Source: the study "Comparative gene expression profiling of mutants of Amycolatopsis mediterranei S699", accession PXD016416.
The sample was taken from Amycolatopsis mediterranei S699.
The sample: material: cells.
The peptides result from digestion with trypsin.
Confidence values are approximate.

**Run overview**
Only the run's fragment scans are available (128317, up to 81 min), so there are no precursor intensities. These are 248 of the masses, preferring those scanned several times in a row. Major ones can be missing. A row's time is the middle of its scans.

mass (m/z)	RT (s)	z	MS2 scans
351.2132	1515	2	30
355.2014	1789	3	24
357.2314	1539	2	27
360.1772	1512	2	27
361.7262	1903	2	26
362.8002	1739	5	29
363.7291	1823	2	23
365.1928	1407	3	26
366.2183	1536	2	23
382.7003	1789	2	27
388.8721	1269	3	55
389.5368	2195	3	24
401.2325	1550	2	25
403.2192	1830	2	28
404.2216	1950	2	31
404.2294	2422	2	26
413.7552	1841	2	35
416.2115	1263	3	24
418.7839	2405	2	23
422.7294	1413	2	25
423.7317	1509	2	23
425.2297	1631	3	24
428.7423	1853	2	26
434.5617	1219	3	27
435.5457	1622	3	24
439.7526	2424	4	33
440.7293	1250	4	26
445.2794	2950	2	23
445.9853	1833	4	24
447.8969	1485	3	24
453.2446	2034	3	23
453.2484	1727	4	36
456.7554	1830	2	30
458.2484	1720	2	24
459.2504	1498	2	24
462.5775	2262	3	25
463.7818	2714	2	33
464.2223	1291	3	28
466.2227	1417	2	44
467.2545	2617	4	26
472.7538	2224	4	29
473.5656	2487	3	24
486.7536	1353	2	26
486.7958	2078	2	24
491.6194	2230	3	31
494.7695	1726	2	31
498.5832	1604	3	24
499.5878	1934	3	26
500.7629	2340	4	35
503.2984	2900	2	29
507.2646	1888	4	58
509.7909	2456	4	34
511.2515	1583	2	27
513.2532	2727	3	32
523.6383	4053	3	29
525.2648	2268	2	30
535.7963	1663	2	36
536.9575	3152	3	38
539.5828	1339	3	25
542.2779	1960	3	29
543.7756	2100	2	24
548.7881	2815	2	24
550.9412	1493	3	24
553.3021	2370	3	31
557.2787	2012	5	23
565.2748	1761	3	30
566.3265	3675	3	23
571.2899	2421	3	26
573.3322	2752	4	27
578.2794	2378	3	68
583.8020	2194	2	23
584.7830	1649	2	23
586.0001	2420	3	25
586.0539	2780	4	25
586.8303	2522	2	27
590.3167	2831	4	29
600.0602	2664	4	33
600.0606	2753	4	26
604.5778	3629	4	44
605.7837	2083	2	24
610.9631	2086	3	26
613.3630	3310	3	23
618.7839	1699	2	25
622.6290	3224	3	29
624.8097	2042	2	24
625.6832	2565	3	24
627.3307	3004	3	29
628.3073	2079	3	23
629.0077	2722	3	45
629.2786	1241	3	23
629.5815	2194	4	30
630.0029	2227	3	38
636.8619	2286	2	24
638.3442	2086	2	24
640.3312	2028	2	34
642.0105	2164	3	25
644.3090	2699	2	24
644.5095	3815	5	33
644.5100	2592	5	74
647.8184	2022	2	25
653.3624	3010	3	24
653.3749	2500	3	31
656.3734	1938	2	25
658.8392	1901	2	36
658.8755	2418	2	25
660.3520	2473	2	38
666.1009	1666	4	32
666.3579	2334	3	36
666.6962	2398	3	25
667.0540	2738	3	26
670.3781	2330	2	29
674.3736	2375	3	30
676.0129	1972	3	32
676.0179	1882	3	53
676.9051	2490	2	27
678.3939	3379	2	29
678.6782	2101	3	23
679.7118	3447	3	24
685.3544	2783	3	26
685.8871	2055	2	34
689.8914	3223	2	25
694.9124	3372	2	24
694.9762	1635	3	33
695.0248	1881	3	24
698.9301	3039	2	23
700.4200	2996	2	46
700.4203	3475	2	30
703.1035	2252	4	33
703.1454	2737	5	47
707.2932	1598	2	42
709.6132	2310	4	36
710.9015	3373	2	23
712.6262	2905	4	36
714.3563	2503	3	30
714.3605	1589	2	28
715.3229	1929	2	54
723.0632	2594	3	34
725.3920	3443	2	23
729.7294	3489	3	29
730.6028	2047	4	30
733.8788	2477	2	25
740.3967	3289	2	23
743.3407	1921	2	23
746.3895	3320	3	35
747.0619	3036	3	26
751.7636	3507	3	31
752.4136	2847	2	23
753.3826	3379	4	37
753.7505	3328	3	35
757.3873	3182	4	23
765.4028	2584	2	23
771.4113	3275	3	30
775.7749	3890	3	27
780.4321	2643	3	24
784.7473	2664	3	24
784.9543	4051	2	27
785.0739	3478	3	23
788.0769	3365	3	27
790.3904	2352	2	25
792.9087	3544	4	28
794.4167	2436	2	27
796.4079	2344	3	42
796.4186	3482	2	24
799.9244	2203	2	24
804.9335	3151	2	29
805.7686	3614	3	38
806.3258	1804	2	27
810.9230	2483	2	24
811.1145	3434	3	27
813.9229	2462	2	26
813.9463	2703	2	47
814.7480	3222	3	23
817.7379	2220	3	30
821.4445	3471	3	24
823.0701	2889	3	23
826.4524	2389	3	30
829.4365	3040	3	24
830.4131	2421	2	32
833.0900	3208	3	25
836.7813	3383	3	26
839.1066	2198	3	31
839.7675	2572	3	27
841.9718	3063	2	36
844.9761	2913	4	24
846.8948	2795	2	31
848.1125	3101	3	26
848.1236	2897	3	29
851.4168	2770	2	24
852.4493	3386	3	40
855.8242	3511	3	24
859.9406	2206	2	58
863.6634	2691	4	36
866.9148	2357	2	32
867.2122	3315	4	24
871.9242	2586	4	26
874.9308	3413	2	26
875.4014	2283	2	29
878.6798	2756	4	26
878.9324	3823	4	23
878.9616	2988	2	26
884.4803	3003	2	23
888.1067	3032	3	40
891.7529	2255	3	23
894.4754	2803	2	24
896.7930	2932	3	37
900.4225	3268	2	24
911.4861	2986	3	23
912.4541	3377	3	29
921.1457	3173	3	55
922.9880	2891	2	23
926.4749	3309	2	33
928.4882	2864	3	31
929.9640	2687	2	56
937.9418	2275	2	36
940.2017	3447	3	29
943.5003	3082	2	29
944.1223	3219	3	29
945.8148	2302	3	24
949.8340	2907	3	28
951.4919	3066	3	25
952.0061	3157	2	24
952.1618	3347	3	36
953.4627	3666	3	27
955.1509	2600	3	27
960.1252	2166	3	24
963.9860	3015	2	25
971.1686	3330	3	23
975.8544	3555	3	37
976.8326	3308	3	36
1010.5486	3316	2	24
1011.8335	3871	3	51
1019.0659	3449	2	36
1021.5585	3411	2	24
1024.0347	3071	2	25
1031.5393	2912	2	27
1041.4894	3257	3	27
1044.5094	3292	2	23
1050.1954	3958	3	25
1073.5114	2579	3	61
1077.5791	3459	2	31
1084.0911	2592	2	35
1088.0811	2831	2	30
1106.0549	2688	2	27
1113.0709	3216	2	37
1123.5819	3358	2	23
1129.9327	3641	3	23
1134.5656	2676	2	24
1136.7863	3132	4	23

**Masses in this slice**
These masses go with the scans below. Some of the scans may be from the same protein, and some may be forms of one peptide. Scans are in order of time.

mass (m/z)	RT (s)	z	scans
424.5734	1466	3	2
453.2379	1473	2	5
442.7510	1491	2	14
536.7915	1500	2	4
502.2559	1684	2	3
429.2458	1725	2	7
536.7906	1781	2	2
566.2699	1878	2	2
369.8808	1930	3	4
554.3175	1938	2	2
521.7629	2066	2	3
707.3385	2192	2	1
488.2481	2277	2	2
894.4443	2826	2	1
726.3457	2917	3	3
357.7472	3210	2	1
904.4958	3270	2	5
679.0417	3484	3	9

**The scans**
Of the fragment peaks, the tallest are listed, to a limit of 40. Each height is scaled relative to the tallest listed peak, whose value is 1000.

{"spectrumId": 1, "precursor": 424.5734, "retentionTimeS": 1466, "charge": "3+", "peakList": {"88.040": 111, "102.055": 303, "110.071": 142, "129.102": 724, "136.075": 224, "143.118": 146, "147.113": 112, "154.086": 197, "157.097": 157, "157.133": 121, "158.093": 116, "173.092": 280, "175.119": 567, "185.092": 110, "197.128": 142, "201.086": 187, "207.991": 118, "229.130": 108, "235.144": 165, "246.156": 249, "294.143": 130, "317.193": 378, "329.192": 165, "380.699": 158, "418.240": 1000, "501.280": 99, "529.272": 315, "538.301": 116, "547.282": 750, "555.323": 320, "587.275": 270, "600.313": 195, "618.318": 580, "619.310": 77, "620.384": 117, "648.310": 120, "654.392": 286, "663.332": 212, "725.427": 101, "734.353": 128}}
Ions assigned: 175.119 -> y1 | 246.156 -> y2 | 317.193 -> y3 | 418.240 -> y4 | 547.282 -> y5 | 618.318 -> y6 | 555.323 -> b6 | 654.392 -> b7 | 725.427 -> b8 | 158.093 -> y1-NH3 | 229.130 -> y2-NH3 | 529.272 -> y5-H2O | 600.313 -> y6-H2O | 538.301 -> b6-NH3 | 129.102 -> internal-GV-CO | 157.097 -> internal-GV | 173.092 -> internal-TA | 201.086 -> internal-AE | 102.055 -> E immonium
ID: AKVQAGVAETAAR
Confidence: very likely, 95%

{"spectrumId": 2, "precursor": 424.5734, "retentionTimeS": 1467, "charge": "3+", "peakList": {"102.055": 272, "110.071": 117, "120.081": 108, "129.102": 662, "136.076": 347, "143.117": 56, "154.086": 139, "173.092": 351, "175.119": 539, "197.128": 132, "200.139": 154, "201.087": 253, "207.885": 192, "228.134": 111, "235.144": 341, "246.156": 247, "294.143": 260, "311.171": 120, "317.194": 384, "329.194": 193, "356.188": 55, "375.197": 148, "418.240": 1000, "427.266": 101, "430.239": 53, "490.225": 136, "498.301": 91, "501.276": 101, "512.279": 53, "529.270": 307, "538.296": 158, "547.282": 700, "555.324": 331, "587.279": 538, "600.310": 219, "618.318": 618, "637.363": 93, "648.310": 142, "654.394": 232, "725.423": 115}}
The same precursor as scan 1 and at about the same time. Recurring here: scan 1's b7, b8, y1, y2, y3, y4, y5 and y6.
Ions assigned: 175.119 -> y1 | 246.156 -> y2 | 317.194 -> y3 | 418.240 -> y4 | 547.282 -> y5 | 618.318 -> y6 | 200.139 -> b2 | 427.266 -> b4 | 498.301 -> b5 | 555.324 -> b6 | 654.394 -> b7 | 725.423 -> b8 | 529.270 -> y5-H2O | 600.310 -> y6-H2O | 538.296 -> b6-NH3 | 637.363 -> b7-NH3 | 173.092 -> internal-TA | 201.087 -> internal-AE | 228.134 -> internal-VQ | 102.055 -> E immonium
ID: AKVQAGVAETAAR
Confidence: near certain, 98%

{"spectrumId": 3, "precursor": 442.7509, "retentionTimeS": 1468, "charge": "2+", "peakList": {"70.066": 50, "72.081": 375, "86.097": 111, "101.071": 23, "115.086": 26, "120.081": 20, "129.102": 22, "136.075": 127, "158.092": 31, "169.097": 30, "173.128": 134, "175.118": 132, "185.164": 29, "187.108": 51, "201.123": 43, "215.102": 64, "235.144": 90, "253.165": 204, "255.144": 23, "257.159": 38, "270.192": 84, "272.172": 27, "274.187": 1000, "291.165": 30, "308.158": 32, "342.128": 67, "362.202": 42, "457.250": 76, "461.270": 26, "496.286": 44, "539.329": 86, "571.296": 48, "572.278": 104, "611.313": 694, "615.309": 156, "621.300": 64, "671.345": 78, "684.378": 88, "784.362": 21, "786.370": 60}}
Ions assigned: 175.118 -> y1 | 274.187 -> y2 | 615.309 -> y5 | 308.158 -> y5^2+ | 270.192 -> b2 | 496.286 -> b4 | 611.313 -> b5 | 158.092 -> y1-NH3 | 257.159 -> y2-NH3 | 253.165 -> b2-NH3 | 342.128 -> internal-PED | 70.066 -> P immonium | 72.081 -> V immonium | 86.097 -> L/I immonium
ID: LRPEDVR
Confidence: very likely, 95%
Probably mixed in: VDVDANPR (2+, m/z 443.22): 215.102 -> b2 | 272.172 -> y2 | 457.250 -> y4 | 572.278 -> y5 | 671.345 -> y6 | 786.370 -> y7

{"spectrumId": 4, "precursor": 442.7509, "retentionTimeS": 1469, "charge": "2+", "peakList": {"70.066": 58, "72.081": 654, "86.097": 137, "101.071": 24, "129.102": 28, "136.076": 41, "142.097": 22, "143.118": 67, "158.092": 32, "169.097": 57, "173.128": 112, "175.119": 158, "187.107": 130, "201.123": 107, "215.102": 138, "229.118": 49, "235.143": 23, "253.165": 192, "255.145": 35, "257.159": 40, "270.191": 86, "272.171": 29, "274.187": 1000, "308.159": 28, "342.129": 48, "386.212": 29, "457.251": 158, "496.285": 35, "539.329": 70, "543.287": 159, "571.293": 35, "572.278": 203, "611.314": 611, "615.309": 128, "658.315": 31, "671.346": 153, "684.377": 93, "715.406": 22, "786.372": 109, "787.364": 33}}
Same precursor as scan 3 and at about the same time. Recurring here: scan 3's b2, b4, b5, y1, y2, y5 and y5^2+.
Ions assigned: 175.119 -> y1 | 274.187 -> y2 | 615.309 -> y5 | 308.159 -> y5^2+ | 386.212 -> y6^2+ | 270.191 -> b2 | 496.285 -> b4 | 611.314 -> b5 | 158.092 -> y1-NH3 | 257.159 -> y2-NH3 | 253.165 -> b2-NH3 | 342.129 -> internal-PED | 70.066 -> P immonium | 72.081 -> V immonium | 86.097 -> L/I immonium
ID: LRPEDVR
Confidence: near certain, 99%
Probably mixed in: VDVDANPR (2+, m/z 443.22): 215.102 -> b2 | 272.171 -> y2 | 457.251 -> y4 | 572.278 -> y5 | 671.346 -> y6 | 786.372 -> y7

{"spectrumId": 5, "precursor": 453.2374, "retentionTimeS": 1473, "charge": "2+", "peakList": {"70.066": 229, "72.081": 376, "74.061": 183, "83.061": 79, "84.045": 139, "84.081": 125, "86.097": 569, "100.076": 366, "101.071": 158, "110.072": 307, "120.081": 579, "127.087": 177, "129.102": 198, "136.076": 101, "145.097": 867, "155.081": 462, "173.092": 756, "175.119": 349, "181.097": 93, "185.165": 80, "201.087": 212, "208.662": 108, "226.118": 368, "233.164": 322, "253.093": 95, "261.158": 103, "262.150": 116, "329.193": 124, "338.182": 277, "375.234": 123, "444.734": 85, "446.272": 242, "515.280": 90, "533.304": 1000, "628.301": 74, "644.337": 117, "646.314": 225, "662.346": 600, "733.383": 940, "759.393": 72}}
Ions assigned: 175.119 -> y1 | 262.150 -> y2 | 375.234 -> y3 | 446.272 -> y4 | 533.304 -> y5 | 662.346 -> y6 | 733.383 -> y7 | 173.092 -> b2 | 155.081 -> b2-H2O | 226.118 -> b3-H2O | 145.097 -> a2 | 201.087 -> internal-AE | 74.061 -> T immonium | 84.045 -> E-H2O immonium | 86.097 -> L/I immonium
ID: ATAESALSR
Confidence: near certain, 99%

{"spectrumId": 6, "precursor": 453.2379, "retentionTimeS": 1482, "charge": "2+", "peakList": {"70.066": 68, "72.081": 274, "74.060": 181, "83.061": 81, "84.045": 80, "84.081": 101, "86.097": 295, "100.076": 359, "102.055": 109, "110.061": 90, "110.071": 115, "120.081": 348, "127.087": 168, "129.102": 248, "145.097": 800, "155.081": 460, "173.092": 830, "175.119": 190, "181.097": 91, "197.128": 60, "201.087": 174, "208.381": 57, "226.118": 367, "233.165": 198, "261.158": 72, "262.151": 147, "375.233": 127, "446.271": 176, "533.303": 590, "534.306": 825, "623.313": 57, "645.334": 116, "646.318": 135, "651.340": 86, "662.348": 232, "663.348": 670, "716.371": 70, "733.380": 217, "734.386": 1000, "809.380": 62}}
The same precursor as scan 5 and at about the same time. The peaks in common include that scan's b2, y1, y2, y3, y4, y5, y6 and y7.
Ions assigned: 175.119 -> y1 | 262.151 -> y2 | 375.233 -> y3 | 446.271 -> y4 | 533.303 -> y5 | 662.348 -> y6 | 733.380 -> y7 | 173.092 -> b2 | 155.081 -> b2-H2O | 226.118 -> b3-H2O | 145.097 -> a2 | 201.087 -> internal-AE | 74.060 -> T immonium | 84.045 -> E-H2O immonium | 86.097 -> L/I immonium | 102.055 -> E immonium
ID: ATAESALSR
Confidence: near certain, 99%

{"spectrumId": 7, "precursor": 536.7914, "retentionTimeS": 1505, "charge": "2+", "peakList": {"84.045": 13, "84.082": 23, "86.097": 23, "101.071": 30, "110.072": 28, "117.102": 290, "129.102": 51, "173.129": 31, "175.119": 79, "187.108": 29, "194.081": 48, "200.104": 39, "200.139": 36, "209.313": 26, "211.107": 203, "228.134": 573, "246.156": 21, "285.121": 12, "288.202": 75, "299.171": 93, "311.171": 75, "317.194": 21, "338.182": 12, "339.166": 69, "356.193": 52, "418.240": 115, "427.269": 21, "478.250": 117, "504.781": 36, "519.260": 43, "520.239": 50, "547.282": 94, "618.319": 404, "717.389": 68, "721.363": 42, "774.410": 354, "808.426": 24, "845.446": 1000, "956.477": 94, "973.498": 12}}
Relative to scan 1, this peptide measures about 199.13 Da lighter. The peaks in common include that scan's y1, y2, y3, y4, y5 and y6. Shifted by that mass: scan 1's b6 to 356.193 (b4 here).
Ions assigned: 175.119 -> y1 | 246.156 -> y2 | 317.194 -> y3 | 418.240 -> y4 | 547.282 -> y5 | 618.319 -> y6 | 717.389 -> y7 | 774.410 -> y8 | 845.446 -> y9 | 973.498 -> y10 | 228.134 -> b2 | 299.171 -> b3 | 356.193 -> b4 | 956.477 -> y10-NH3 | 478.250 -> y10-H2O^2+ | 211.107 -> b2-NH3 | 338.182 -> b4-H2O | 339.166 -> b4-NH3 | 200.139 -> a2 | 200.104 -> internal-QA | 84.045 -> E-H2O immonium | 101.071 -> Q immonium
ID: VQAGVAETAAR
Confidence: near certain, 99%

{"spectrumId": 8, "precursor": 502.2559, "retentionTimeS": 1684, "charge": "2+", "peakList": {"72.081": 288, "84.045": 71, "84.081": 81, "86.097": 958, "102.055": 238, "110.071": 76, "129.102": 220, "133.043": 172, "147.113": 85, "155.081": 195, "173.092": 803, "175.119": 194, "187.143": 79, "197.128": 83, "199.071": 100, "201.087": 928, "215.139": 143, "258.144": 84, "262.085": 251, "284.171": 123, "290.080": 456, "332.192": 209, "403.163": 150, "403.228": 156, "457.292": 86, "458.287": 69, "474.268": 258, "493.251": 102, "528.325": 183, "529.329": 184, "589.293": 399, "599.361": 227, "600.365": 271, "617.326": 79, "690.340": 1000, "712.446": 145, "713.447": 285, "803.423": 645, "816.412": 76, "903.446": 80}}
Ions assigned: 147.113 -> y1 | 332.192 -> y3 | 403.228 -> y4 | 474.268 -> y5 | 589.293 -> y6 | 690.340 -> y7 | 803.423 -> y8 | 201.087 -> b2 | 129.102 -> y1-H2O | 258.144 -> y2-NH3 | 173.092 -> a2 | 493.251 -> precursor-H2O^2+ | 187.143 -> internal-IT-CO | 197.128 -> internal-IT-H2O | 215.139 -> internal-IT | 84.045 -> E-H2O immonium | 84.081 -> K-NH3 immonium | 86.097 -> L/I immonium | 102.055 -> E immonium
ID: AEITDAAGQK
Confidence: near certain, 99%

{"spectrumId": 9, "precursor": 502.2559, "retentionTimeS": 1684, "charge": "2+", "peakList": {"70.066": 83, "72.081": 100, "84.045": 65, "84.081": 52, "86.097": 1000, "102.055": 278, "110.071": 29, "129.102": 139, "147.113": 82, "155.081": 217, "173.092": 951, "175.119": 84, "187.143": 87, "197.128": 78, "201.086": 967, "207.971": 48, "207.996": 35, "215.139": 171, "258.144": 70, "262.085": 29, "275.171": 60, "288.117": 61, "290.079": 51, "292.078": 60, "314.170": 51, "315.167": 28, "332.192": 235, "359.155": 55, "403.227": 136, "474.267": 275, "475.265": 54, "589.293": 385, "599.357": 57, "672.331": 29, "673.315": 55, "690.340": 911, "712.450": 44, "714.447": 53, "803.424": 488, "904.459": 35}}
The same precursor as scan 8 and at about the same time. Recurring here: scan 8's b2, y1, y3, y4, y5, y6, y7 and y8.
Ions assigned: 147.113 -> y1 | 275.171 -> y2 | 332.192 -> y3 | 403.227 -> y4 | 474.267 -> y5 | 589.293 -> y6 | 690.340 -> y7 | 803.424 -> y8 | 201.086 -> b2 | 314.170 -> b3 | 129.102 -> y1-H2O | 258.144 -> y2-NH3 | 315.167 -> y3-NH3 | 673.315 -> y7-NH3 | 173.092 -> a2 | 187.143 -> internal-IT-CO | 197.128 -> internal-IT-H2O | 215.139 -> internal-IT | 288.117 -> internal-TDA | 359.155 -> internal-TDAA | 84.045 -> E-H2O immonium | 84.081 -> K-NH3 immonium | 86.097 -> L/I immonium | 102.055 -> E immonium
ID: AEITDAAGQK
Confidence: near certain, 99%

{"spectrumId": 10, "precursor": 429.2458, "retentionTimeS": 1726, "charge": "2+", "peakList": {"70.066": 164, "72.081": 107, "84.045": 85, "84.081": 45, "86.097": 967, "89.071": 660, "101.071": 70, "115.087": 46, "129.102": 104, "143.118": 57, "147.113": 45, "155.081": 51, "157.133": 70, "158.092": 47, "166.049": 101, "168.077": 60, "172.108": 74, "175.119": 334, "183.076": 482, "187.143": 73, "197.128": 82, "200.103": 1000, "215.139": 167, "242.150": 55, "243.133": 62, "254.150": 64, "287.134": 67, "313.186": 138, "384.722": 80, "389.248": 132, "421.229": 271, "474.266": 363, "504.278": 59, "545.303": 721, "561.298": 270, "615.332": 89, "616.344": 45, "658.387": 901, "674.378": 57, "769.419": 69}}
Ions assigned: 175.119 -> y1 | 474.266 -> y4 | 545.303 -> y5 | 658.387 -> y6 | 200.103 -> b2 | 313.186 -> b3 | 158.092 -> y1-NH3 | 287.134 -> y2-NH3 | 769.419 -> y7-NH3 | 384.722 -> y7-H2O^2+ | 183.076 -> b2-NH3 | 172.108 -> a2 | 215.139 -> internal-IE-CO | 242.150 -> internal-QL | 243.133 -> internal-IE | 84.045 -> E-H2O immonium | 86.097 -> L/I immonium | 101.071 -> Q immonium
ID: AQLAGIER
Confidence: near certain, 99%
Probably mixed in: QGIGDTIR (2+, m/z 430.23): 389.248 -> y3 | 504.278 -> y4 | 561.298 -> y5 | 674.378 -> y6

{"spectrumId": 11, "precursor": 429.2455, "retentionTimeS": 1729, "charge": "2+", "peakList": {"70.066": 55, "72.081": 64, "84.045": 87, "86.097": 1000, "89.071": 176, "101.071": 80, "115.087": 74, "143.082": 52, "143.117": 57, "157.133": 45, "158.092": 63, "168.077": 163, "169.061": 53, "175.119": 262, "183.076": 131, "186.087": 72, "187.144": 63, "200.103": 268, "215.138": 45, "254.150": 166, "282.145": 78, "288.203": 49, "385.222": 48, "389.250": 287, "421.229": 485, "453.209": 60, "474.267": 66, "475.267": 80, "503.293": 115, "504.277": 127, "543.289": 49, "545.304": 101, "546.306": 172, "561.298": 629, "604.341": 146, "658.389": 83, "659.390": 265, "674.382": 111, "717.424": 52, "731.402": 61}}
The same precursor as scan 10 and at about the same time. The peaks in common include scan 10's b2, y1, y4, y5 and y6.
Ions assigned: 175.119 -> y1 | 474.267 -> y4 | 545.304 -> y5 | 658.389 -> y6 | 200.103 -> b2 | 158.092 -> y1-NH3 | 183.076 -> b2-NH3 | 84.045 -> E-H2O immonium | 86.097 -> L/I immonium | 101.071 -> Q immonium
ID: AQLAGIER
Confidence: near certain, 98%
Probably mixed in: QGIGDTIR (2+, m/z 430.23): 186.087 -> b2 | 288.203 -> y2 | 389.250 -> y3 | 504.277 -> y4 | 561.298 -> y5 | 674.382 -> y6 | 731.402 -> y7

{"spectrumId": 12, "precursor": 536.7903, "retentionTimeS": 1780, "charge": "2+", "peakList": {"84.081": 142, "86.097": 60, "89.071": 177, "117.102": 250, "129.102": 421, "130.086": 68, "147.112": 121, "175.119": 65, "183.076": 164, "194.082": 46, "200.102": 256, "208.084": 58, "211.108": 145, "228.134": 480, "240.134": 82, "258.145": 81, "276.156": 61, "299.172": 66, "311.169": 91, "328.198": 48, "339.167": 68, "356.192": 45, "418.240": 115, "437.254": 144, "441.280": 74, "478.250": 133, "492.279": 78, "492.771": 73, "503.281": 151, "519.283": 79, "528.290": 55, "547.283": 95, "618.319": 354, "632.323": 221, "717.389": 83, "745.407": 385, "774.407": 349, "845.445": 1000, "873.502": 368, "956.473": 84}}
Same precursor as scan 7, but 5 min later. Shared peaks include scan 7's b4, y1, y4, y5, y6, y7, y8 and y9.
Ions assigned: 175.119 -> y1 | 418.240 -> y4 | 547.283 -> y5 | 618.319 -> y6 | 717.389 -> y7 | 774.407 -> y8 | 845.445 -> y9 | 228.134 -> b2 | 299.172 -> b3 | 356.192 -> b4 | 956.473 -> y10-NH3 | 478.250 -> y10-H2O^2+ | 211.108 -> b2-NH3 | 339.167 -> b4-NH3 | 437.254 -> b5-H2O
ID: VQAGVAETAAR
Confidence: near certain, 99%
Probably mixed in: AQKIEGGIEK (2+, m/z 536.81): 147.112 -> y1 | 200.102 -> b2 | 276.156 -> y2 | 328.198 -> b3 | 441.280 -> b4 | 503.281 -> y5 | 632.323 -> y6 | 745.407 -> y7 | 873.502 -> y8

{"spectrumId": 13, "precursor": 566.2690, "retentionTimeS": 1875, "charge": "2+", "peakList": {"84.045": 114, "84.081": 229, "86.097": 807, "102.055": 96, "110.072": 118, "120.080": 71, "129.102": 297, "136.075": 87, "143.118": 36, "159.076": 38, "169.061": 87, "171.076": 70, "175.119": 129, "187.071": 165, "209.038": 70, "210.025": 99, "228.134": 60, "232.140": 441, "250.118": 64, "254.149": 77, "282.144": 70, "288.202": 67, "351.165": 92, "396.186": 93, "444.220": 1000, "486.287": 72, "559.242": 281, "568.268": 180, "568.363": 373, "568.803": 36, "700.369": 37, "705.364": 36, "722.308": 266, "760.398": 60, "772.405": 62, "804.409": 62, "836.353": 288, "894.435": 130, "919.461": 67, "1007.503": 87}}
Ions assigned: 175.119 -> y1 | 232.140 -> y2 | 187.071 -> b2 | 169.061 -> b2-H2O | 159.076 -> a2
ID: DAVVDVDADGR
Confidence: very likely, 90%

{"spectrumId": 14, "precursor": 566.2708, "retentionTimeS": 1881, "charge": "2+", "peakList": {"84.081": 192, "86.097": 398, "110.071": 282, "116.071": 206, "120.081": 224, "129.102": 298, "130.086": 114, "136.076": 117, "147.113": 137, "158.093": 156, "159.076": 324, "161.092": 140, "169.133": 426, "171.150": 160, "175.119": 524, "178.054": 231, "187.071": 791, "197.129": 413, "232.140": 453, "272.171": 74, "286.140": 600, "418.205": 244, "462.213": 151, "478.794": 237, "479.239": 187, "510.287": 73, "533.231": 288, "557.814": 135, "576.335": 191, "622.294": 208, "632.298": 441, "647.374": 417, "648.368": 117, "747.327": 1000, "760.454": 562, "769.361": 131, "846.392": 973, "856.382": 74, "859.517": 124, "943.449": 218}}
Same precursor as scan 13 and at about the same time. Shared peaks include scan 13's b2, y1 and y2.
Ions assigned: 175.119 -> y1 | 232.140 -> y2 | 418.205 -> y4 | 533.231 -> y5 | 632.298 -> y6 | 747.327 -> y7 | 846.392 -> y8 | 187.071 -> b2 | 286.140 -> b3 | 158.093 -> y1-NH3 | 159.076 -> a2
ID: DAVVDVDADGR
Confidence: very likely, 90%

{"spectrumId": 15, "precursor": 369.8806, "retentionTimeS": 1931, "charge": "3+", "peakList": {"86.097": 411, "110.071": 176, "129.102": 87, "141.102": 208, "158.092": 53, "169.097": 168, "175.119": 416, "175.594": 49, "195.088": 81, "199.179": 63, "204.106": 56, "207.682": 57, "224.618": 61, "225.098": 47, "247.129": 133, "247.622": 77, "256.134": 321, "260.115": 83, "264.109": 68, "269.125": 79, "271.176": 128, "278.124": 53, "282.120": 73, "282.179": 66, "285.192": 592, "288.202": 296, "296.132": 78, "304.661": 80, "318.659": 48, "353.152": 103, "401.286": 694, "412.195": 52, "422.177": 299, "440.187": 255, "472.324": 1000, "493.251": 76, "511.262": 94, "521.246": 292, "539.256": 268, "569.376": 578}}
Ions assigned: 175.119 -> y1 | 288.202 -> y2 | 401.286 -> y3 | 472.324 -> y4 | 569.376 -> y5 | 285.192 -> y5^2+ | 296.132 -> b3 | 353.152 -> b4 | 440.187 -> b5 | 539.256 -> b6 | 318.659 -> b7^2+ | 158.092 -> y1-NH3 | 271.176 -> y2-NH3 | 278.124 -> b3-H2O | 422.177 -> b5-H2O | 521.246 -> b6-H2O | 412.195 -> a5 | 511.262 -> a6 | 141.102 -> internal-PA-CO | 169.097 -> internal-PA | 195.088 -> internal-HG | 225.098 -> internal-SH | 264.109 -> internal-SHG-H2O | 282.120 -> internal-SHG | 282.179 -> internal-PAL | 86.097 -> L/I immonium | 110.071 -> H immonium
ID: ASHGSVPALLR
Confidence: near certain, 99%

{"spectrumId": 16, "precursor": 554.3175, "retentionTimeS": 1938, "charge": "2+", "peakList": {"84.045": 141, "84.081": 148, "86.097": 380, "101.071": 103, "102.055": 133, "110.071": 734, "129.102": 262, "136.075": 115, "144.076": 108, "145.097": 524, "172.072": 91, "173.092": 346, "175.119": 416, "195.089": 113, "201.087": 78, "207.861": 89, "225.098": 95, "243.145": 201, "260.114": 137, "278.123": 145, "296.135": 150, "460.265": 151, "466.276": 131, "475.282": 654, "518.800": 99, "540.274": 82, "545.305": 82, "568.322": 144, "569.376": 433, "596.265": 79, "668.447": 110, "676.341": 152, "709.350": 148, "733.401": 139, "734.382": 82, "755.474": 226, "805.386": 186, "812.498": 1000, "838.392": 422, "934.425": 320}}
The same neutral mass as scan 15, at another charge and at about the same time. Recurring here: scan 15's b3, y1 and y5.
Ions assigned: 175.119 -> y1 | 569.376 -> y5 | 668.447 -> y6 | 755.474 -> y7 | 812.498 -> y8 | 475.282 -> y9^2+ | 518.800 -> y10^2+ | 296.135 -> b3 | 466.276 -> y9-H2O^2+ | 278.123 -> b3-H2O | 195.089 -> internal-HG | 225.098 -> internal-SH | 86.097 -> L/I immonium | 110.071 -> H immonium
ID: ASHGSVPALLR
Confidence: near certain, 99%

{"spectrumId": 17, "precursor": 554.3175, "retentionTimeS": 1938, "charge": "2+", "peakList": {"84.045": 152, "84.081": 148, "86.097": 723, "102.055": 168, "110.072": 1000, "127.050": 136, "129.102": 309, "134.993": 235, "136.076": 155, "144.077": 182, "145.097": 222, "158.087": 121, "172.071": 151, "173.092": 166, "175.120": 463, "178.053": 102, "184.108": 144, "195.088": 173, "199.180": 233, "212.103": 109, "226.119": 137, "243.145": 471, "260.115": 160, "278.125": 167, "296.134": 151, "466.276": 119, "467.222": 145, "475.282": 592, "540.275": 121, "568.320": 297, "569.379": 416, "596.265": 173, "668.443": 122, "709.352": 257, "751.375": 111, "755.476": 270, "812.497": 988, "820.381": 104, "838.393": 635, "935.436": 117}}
The same precursor as scan 16 and at about the same time. Shared peaks include that scan's b3, y1, y5, y6, y7, y8 and y9^2+.
Ions assigned: 175.120 -> y1 | 569.379 -> y5 | 668.443 -> y6 | 755.476 -> y7 | 812.497 -> y8 | 475.282 -> y9^2+ | 296.134 -> b3 | 466.276 -> y9-H2O^2+ | 278.125 -> b3-H2O | 195.088 -> internal-HG | 86.097 -> L/I immonium | 110.072 -> H immonium
ID: ASHGSVPALLR
Confidence: near certain, 99%

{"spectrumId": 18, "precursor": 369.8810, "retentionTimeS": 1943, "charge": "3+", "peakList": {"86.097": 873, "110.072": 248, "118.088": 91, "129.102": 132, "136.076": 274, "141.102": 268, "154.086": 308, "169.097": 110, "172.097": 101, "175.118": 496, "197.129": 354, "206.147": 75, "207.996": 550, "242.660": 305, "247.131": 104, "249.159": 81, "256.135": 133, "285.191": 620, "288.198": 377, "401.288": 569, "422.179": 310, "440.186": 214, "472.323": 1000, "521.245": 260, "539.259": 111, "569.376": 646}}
The same precursor as scan 15 and at about the same time. Shared peaks include scan 15's b5, b6, y1, y2, y3, y4, y5 and y5^2+.
Ions assigned: 175.118 -> y1 | 288.198 -> y2 | 401.288 -> y3 | 472.323 -> y4 | 569.376 -> y5 | 285.191 -> y5^2+ | 440.186 -> b5 | 539.259 -> b6 | 422.179 -> b5-H2O | 521.245 -> b6-H2O | 141.102 -> internal-PA-CO | 169.097 -> internal-PA | 197.129 -> internal-VP | 86.097 -> L/I immonium | 110.072 -> H immonium
ID: ASHGSVPALLR
Confidence: near certain, 99%

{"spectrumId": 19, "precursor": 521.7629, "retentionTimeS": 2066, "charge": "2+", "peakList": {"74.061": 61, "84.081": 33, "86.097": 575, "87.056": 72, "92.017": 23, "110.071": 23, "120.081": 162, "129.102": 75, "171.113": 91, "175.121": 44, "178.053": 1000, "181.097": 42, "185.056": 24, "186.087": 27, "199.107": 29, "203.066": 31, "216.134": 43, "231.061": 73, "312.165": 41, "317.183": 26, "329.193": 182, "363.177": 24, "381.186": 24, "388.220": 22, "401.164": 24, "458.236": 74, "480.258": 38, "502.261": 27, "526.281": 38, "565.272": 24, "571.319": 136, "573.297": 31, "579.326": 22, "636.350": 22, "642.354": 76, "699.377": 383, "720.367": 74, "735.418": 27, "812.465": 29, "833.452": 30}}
Ions assigned: 175.121 -> y1 | 329.193 -> y3 | 458.236 -> y4 | 571.319 -> y5 | 642.354 -> y6 | 699.377 -> y7 | 812.465 -> y8 | 231.061 -> b2 | 401.164 -> b4 | 312.165 -> y3-NH3 | 203.066 -> a2 | 171.113 -> internal-IG | 86.097 -> L/I immonium
ID: DDIGALEPGR
Confidence: near certain, 99%

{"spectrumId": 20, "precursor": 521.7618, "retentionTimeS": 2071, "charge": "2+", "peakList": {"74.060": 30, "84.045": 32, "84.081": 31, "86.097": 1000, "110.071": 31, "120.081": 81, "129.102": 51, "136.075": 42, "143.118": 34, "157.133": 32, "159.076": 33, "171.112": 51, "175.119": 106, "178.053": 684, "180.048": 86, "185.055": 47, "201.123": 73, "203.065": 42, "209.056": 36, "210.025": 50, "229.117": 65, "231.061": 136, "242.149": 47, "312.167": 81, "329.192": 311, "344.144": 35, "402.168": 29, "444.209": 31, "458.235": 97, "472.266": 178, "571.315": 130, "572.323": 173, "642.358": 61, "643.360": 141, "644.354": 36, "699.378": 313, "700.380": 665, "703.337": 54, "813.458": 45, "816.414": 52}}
The same precursor as scan 19 and at about the same time. Shared peaks include that scan's b2, y1, y3, y4, y5, y6 and y7.
Ions assigned: 175.119 -> y1 | 329.192 -> y3 | 458.235 -> y4 | 571.315 -> y5 | 642.358 -> y6 | 699.378 -> y7 | 231.061 -> b2 | 344.144 -> b3 | 312.167 -> y3-NH3 | 203.065 -> a2 | 143.118 -> internal-IG-CO | 171.112 -> internal-IG | 201.123 -> internal-DI-CO | 229.117 -> internal-DI | 242.149 -> internal-IGA | 84.045 -> E-H2O immonium | 86.097 -> L/I immonium
ID: DDIGALEPGR
Confidence: near certain, 99%

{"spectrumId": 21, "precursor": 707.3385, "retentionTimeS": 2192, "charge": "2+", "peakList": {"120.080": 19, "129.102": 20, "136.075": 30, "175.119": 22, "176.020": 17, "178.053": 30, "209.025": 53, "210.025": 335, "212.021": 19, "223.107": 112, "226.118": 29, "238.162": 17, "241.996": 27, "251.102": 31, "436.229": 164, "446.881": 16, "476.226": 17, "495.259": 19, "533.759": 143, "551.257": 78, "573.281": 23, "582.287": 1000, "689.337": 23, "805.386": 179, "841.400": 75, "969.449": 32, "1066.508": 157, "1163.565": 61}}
Ions assigned: 175.119 -> y1 | 841.400 -> y7 | 969.449 -> y8 | 1066.508 -> y9 | 533.759 -> y9^2+ | 1163.565 -> y10 | 582.287 -> y10^2+ | 251.102 -> b2 | 476.226 -> y8-H2O^2+ | 573.281 -> y10-H2O^2+ | 223.107 -> a2 | 226.118 -> internal-PQ | 136.075 -> Y immonium
ID: SYPPQTSYEVSR
Confidence: very likely, 90%

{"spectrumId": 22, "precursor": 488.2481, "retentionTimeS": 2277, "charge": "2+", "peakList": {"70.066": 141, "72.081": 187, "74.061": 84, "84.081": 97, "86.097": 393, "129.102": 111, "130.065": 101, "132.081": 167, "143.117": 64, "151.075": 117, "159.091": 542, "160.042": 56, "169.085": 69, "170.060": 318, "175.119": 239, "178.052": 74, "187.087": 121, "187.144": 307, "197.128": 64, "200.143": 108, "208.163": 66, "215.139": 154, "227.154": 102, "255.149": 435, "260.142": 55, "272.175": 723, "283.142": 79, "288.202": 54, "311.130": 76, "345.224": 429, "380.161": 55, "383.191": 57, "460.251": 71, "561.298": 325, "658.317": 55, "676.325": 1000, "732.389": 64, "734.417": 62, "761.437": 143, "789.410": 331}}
Ions assigned: 175.119 -> y1 | 288.202 -> y2 | 345.224 -> y3 | 460.251 -> y4 | 561.298 -> y5 | 676.325 -> y6 | 789.410 -> y7 | 658.317 -> y6-H2O | 272.175 -> a2 | 74.061 -> T immonium | 86.097 -> L/I immonium | 159.091 -> W immonium
ID: WIDTDGLR
Confidence: near certain, 99%

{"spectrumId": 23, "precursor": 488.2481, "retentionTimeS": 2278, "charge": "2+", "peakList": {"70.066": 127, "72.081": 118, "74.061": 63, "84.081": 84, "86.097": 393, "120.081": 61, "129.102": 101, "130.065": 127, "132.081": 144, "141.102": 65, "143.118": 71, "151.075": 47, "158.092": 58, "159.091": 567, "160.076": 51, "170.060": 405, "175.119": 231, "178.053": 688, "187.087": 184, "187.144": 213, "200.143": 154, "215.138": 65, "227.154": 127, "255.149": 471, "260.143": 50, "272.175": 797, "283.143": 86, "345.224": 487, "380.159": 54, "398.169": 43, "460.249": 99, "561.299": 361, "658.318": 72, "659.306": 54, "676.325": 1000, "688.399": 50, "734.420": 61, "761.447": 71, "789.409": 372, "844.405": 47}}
Same precursor as scan 22 and at about the same time. Recurring here: scan 22's y1, y3, y4, y5, y6 and y7.
Ions assigned: 175.119 -> y1 | 345.224 -> y3 | 460.249 -> y4 | 561.299 -> y5 | 676.325 -> y6 | 789.409 -> y7 | 158.092 -> y1-NH3 | 658.318 -> y6-H2O | 272.175 -> a2 | 74.061 -> T immonium | 86.097 -> L/I immonium | 159.091 -> W immonium
ID: WIDTDGLR
Confidence: near certain, 99%

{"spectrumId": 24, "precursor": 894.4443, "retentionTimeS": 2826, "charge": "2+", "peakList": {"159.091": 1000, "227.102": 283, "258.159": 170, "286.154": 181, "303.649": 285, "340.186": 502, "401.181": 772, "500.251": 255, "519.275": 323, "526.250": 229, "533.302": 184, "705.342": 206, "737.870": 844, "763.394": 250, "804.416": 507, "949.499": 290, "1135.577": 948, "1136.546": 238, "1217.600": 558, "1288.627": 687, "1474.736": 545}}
Ions assigned: 519.275 -> y5 | 705.342 -> y7 | 804.416 -> y8 | 1217.600 -> y12 | 1288.627 -> y13 | 401.181 -> b3 | 500.251 -> b4 | 258.159 -> internal-VW-CO | 286.154 -> internal-VW | 159.091 -> W immonium
ID: DVWVAGEQVVADGESVK
Confidence: very likely, 90%

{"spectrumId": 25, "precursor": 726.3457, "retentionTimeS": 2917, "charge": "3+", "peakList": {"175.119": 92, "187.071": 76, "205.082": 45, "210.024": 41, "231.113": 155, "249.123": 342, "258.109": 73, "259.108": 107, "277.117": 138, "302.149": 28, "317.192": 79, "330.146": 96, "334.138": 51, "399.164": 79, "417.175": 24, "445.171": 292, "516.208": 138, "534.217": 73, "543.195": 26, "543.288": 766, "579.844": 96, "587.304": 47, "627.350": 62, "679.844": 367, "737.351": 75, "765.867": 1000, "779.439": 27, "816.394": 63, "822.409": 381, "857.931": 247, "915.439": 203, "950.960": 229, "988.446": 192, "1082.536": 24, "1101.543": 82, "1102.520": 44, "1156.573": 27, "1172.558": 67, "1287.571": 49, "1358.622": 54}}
Ions assigned: 175.119 -> y1 | 317.192 -> y3 | 543.288 -> y5 | 587.304 -> y10^2+ | 679.844 -> y12^2+ | 737.351 -> y13^2+ | 765.867 -> y14^2+ | 822.409 -> y15^2+ | 857.931 -> y16^2+ | 915.439 -> y17^2+ | 950.960 -> y18^2+ | 277.117 -> b2 | 534.217 -> b5 | 1156.573 -> y10-NH3 | 259.108 -> b2-H2O | 330.146 -> b3-H2O | 445.171 -> b4-H2O | 516.208 -> b5-H2O | 249.123 -> a2 | 187.071 -> internal-AD | 258.109 -> internal-ADA | 334.138 -> internal-FAD
ID: EFADAIGDANPVYRDPEAAR
Confidence: near certain, 99%

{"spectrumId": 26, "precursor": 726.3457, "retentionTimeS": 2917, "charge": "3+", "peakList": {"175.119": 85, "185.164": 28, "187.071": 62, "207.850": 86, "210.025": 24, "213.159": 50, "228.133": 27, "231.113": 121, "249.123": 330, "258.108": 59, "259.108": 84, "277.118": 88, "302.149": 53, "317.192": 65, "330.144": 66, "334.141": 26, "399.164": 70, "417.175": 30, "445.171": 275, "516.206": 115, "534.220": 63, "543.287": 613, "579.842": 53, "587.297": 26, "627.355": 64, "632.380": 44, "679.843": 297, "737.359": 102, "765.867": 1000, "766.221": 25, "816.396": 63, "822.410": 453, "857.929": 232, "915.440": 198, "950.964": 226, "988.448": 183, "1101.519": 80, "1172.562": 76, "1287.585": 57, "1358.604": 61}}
Same precursor as scan 25 and at about the same time. Shared peaks include that scan's y10^2+, y12^2+, y13^2+, y14^2+, y15^2+, y16^2+, y17^2+ and y18^2+.
Ions assigned: 175.119 -> y1 | 317.192 -> y3 | 543.287 -> y5 | 587.297 -> y10^2+ | 679.843 -> y12^2+ | 737.359 -> y13^2+ | 765.867 -> y14^2+ | 822.410 -> y15^2+ | 857.929 -> y16^2+ | 915.440 -> y17^2+ | 950.964 -> y18^2+ | 277.118 -> b2 | 534.220 -> b5 | 259.108 -> b2-H2O | 330.144 -> b3-H2O | 445.171 -> b4-H2O | 516.206 -> b5-H2O | 249.123 -> a2 | 187.071 -> internal-AD | 258.108 -> internal-ADA | 334.141 -> internal-FAD
ID: EFADAIGDANPVYRDPEAAR
Confidence: near certain, 99%

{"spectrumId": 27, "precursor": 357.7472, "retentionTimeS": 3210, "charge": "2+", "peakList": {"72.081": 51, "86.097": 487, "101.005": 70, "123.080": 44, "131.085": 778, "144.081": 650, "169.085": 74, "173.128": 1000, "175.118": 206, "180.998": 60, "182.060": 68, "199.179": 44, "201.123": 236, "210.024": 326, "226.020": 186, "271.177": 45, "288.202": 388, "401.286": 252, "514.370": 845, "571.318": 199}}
Ions assigned: no ion series assigned
ID: no confident match

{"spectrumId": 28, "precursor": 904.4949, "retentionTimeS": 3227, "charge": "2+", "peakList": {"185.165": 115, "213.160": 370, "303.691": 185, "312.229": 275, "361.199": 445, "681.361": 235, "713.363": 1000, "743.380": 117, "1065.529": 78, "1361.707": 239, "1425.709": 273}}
Ions assigned: 361.199 -> y2 | 743.380 -> y6 | 1425.709 -> y12 | 713.363 -> y12^2+ | 213.160 -> b2 | 312.229 -> b3 | 681.361 -> y12-CH4SO^2+ | 185.165 -> a2
ID: VLVAPPVM(ox)ELPGLDWR
Confidence: very likely, 90%

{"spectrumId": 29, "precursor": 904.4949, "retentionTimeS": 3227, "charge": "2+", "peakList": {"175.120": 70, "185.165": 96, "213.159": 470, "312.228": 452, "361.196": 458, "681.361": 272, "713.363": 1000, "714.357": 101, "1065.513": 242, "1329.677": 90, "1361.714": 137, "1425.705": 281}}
The same precursor as scan 28 and at about the same time. Shared peaks include scan 28's b2, b3, y2, y12 and y12^2+.
Ions assigned: 175.120 -> y1 | 361.196 -> y2 | 1425.705 -> y12 | 713.363 -> y12^2+ | 213.159 -> b2 | 312.228 -> b3 | 1361.714 -> y12-CH4SO | 681.361 -> y12-CH4SO^2+ | 185.165 -> a2
ID: VLVAPPVM(ox)ELPGLDWR
Confidence: very likely, 90%

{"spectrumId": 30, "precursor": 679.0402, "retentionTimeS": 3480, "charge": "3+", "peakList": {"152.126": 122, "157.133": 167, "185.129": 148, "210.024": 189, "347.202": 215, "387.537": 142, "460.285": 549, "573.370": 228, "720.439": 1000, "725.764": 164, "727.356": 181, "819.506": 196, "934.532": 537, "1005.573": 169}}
Ions assigned: 347.202 -> y3 | 460.285 -> y4 | 573.370 -> y5 | 720.439 -> y6 | 819.506 -> y7 | 934.532 -> y8 | 1005.573 -> y9 | 185.129 -> b2 | 727.356 -> b8-H2O | 157.133 -> a2
ID: LATGDSTVLTAADVFLLATR
Confidence: very likely, 90%

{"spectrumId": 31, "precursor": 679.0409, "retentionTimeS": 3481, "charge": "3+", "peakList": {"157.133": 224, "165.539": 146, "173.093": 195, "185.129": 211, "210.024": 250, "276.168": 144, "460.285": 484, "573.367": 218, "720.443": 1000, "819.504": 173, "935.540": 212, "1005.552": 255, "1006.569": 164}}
The same precursor as scan 30 and at about the same time. The peaks in common include scan 30's b2, y4, y5, y6 and y7.
Ions assigned: 276.168 -> y2 | 460.285 -> y4 | 573.367 -> y5 | 720.443 -> y6 | 819.504 -> y7 | 185.129 -> b2 | 157.133 -> a2 | 173.093 -> internal-AT
ID: LATGDSTVLTAADVFLLATR
Confidence: very likely, 90%

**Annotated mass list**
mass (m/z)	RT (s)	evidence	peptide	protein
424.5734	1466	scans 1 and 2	AKVQAGVAETAAR	N-ethylammeline chlorohydrolase (A0A9R0P7W5)
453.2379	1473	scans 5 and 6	ATAESALSR	N-ethylammeline chlorohydrolase (A0A9R0P7W5)
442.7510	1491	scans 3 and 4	LRPEDVR	N-ethylammeline chlorohydrolase (A0A9R0P7W5)
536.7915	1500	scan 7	VQAGVAETAAR	N-ethylammeline chlorohydrolase (A0A9R0P7W5)
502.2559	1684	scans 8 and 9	AEITDAAGQK	UPF0336 protein RAM_03005 (A0A9R0NR38)
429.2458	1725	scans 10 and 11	AQLAGIER	N-ethylammeline chlorohydrolase (A0A9R0P7W5)
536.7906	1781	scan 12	VQAGVAETAAR	N-ethylammeline chlorohydrolase (A0A9R0P7W5)
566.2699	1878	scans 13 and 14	DAVVDVDADGR	N-ethylammeline chlorohydrolase (A0A9R0P7W5)
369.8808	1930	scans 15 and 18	ASHGSVPALLR	N-ethylammeline chlorohydrolase (A0A9R0P7W5)
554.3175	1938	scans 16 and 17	ASHGSVPALLR	N-ethylammeline chlorohydrolase (A0A9R0P7W5)
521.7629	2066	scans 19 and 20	DDIGALEPGR	N-ethylammeline chlorohydrolase (A0A9R0P7W5)
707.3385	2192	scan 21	SYPPQTSYEVSR	UPF0336 protein RAM_03005 (A0A9R0NR38)
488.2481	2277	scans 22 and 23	WIDTDGLR	N-ethylammeline chlorohydrolase (A0A9R0P7W5)
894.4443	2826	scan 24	DVWVAGEQVVADGESVK	N-ethylammeline chlorohydrolase (A0A9R0P7W5)
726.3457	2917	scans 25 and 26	EFADAIGDANPVYRDPEAAR	UPF0336 protein RAM_03005 (A0A9R0NR38)
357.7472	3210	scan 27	unknown	-
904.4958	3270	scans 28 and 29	VLVAPPVM(ox)ELPGLDWR	N-ethylammeline chlorohydrolase (A0A9R0P7W5)
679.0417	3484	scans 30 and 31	LATGDSTVLTAADVFLLATR	N-ethylammeline chlorohydrolase (A0A9R0P7W5)

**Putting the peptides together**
- Scans 1, 2, 3, 4, 5, 6, 7, 10, 11, 12, 13, 14, 15, 16, 17, 18, 19, 20, 22, 23, 24, 28, 29, 30 and 31: 12 peptides of N-ethylammeline chlorohydrolase (RAM_47565, A0A9R0P7W5). These scans cover residues 22-32, 96-102, 141-172, 198-206, 226-236, 323-342, 351-360, 400-416 and 420-432 of its 435 residues.
- Scans 8, 9, 21, 25 and 26: 3 peptides of UPF0336 protein RAM_03005 (RAM_03005, A0A9R0NR38). These scans cover residues 9-20, 25-44 and 123-132 of its 147 residues.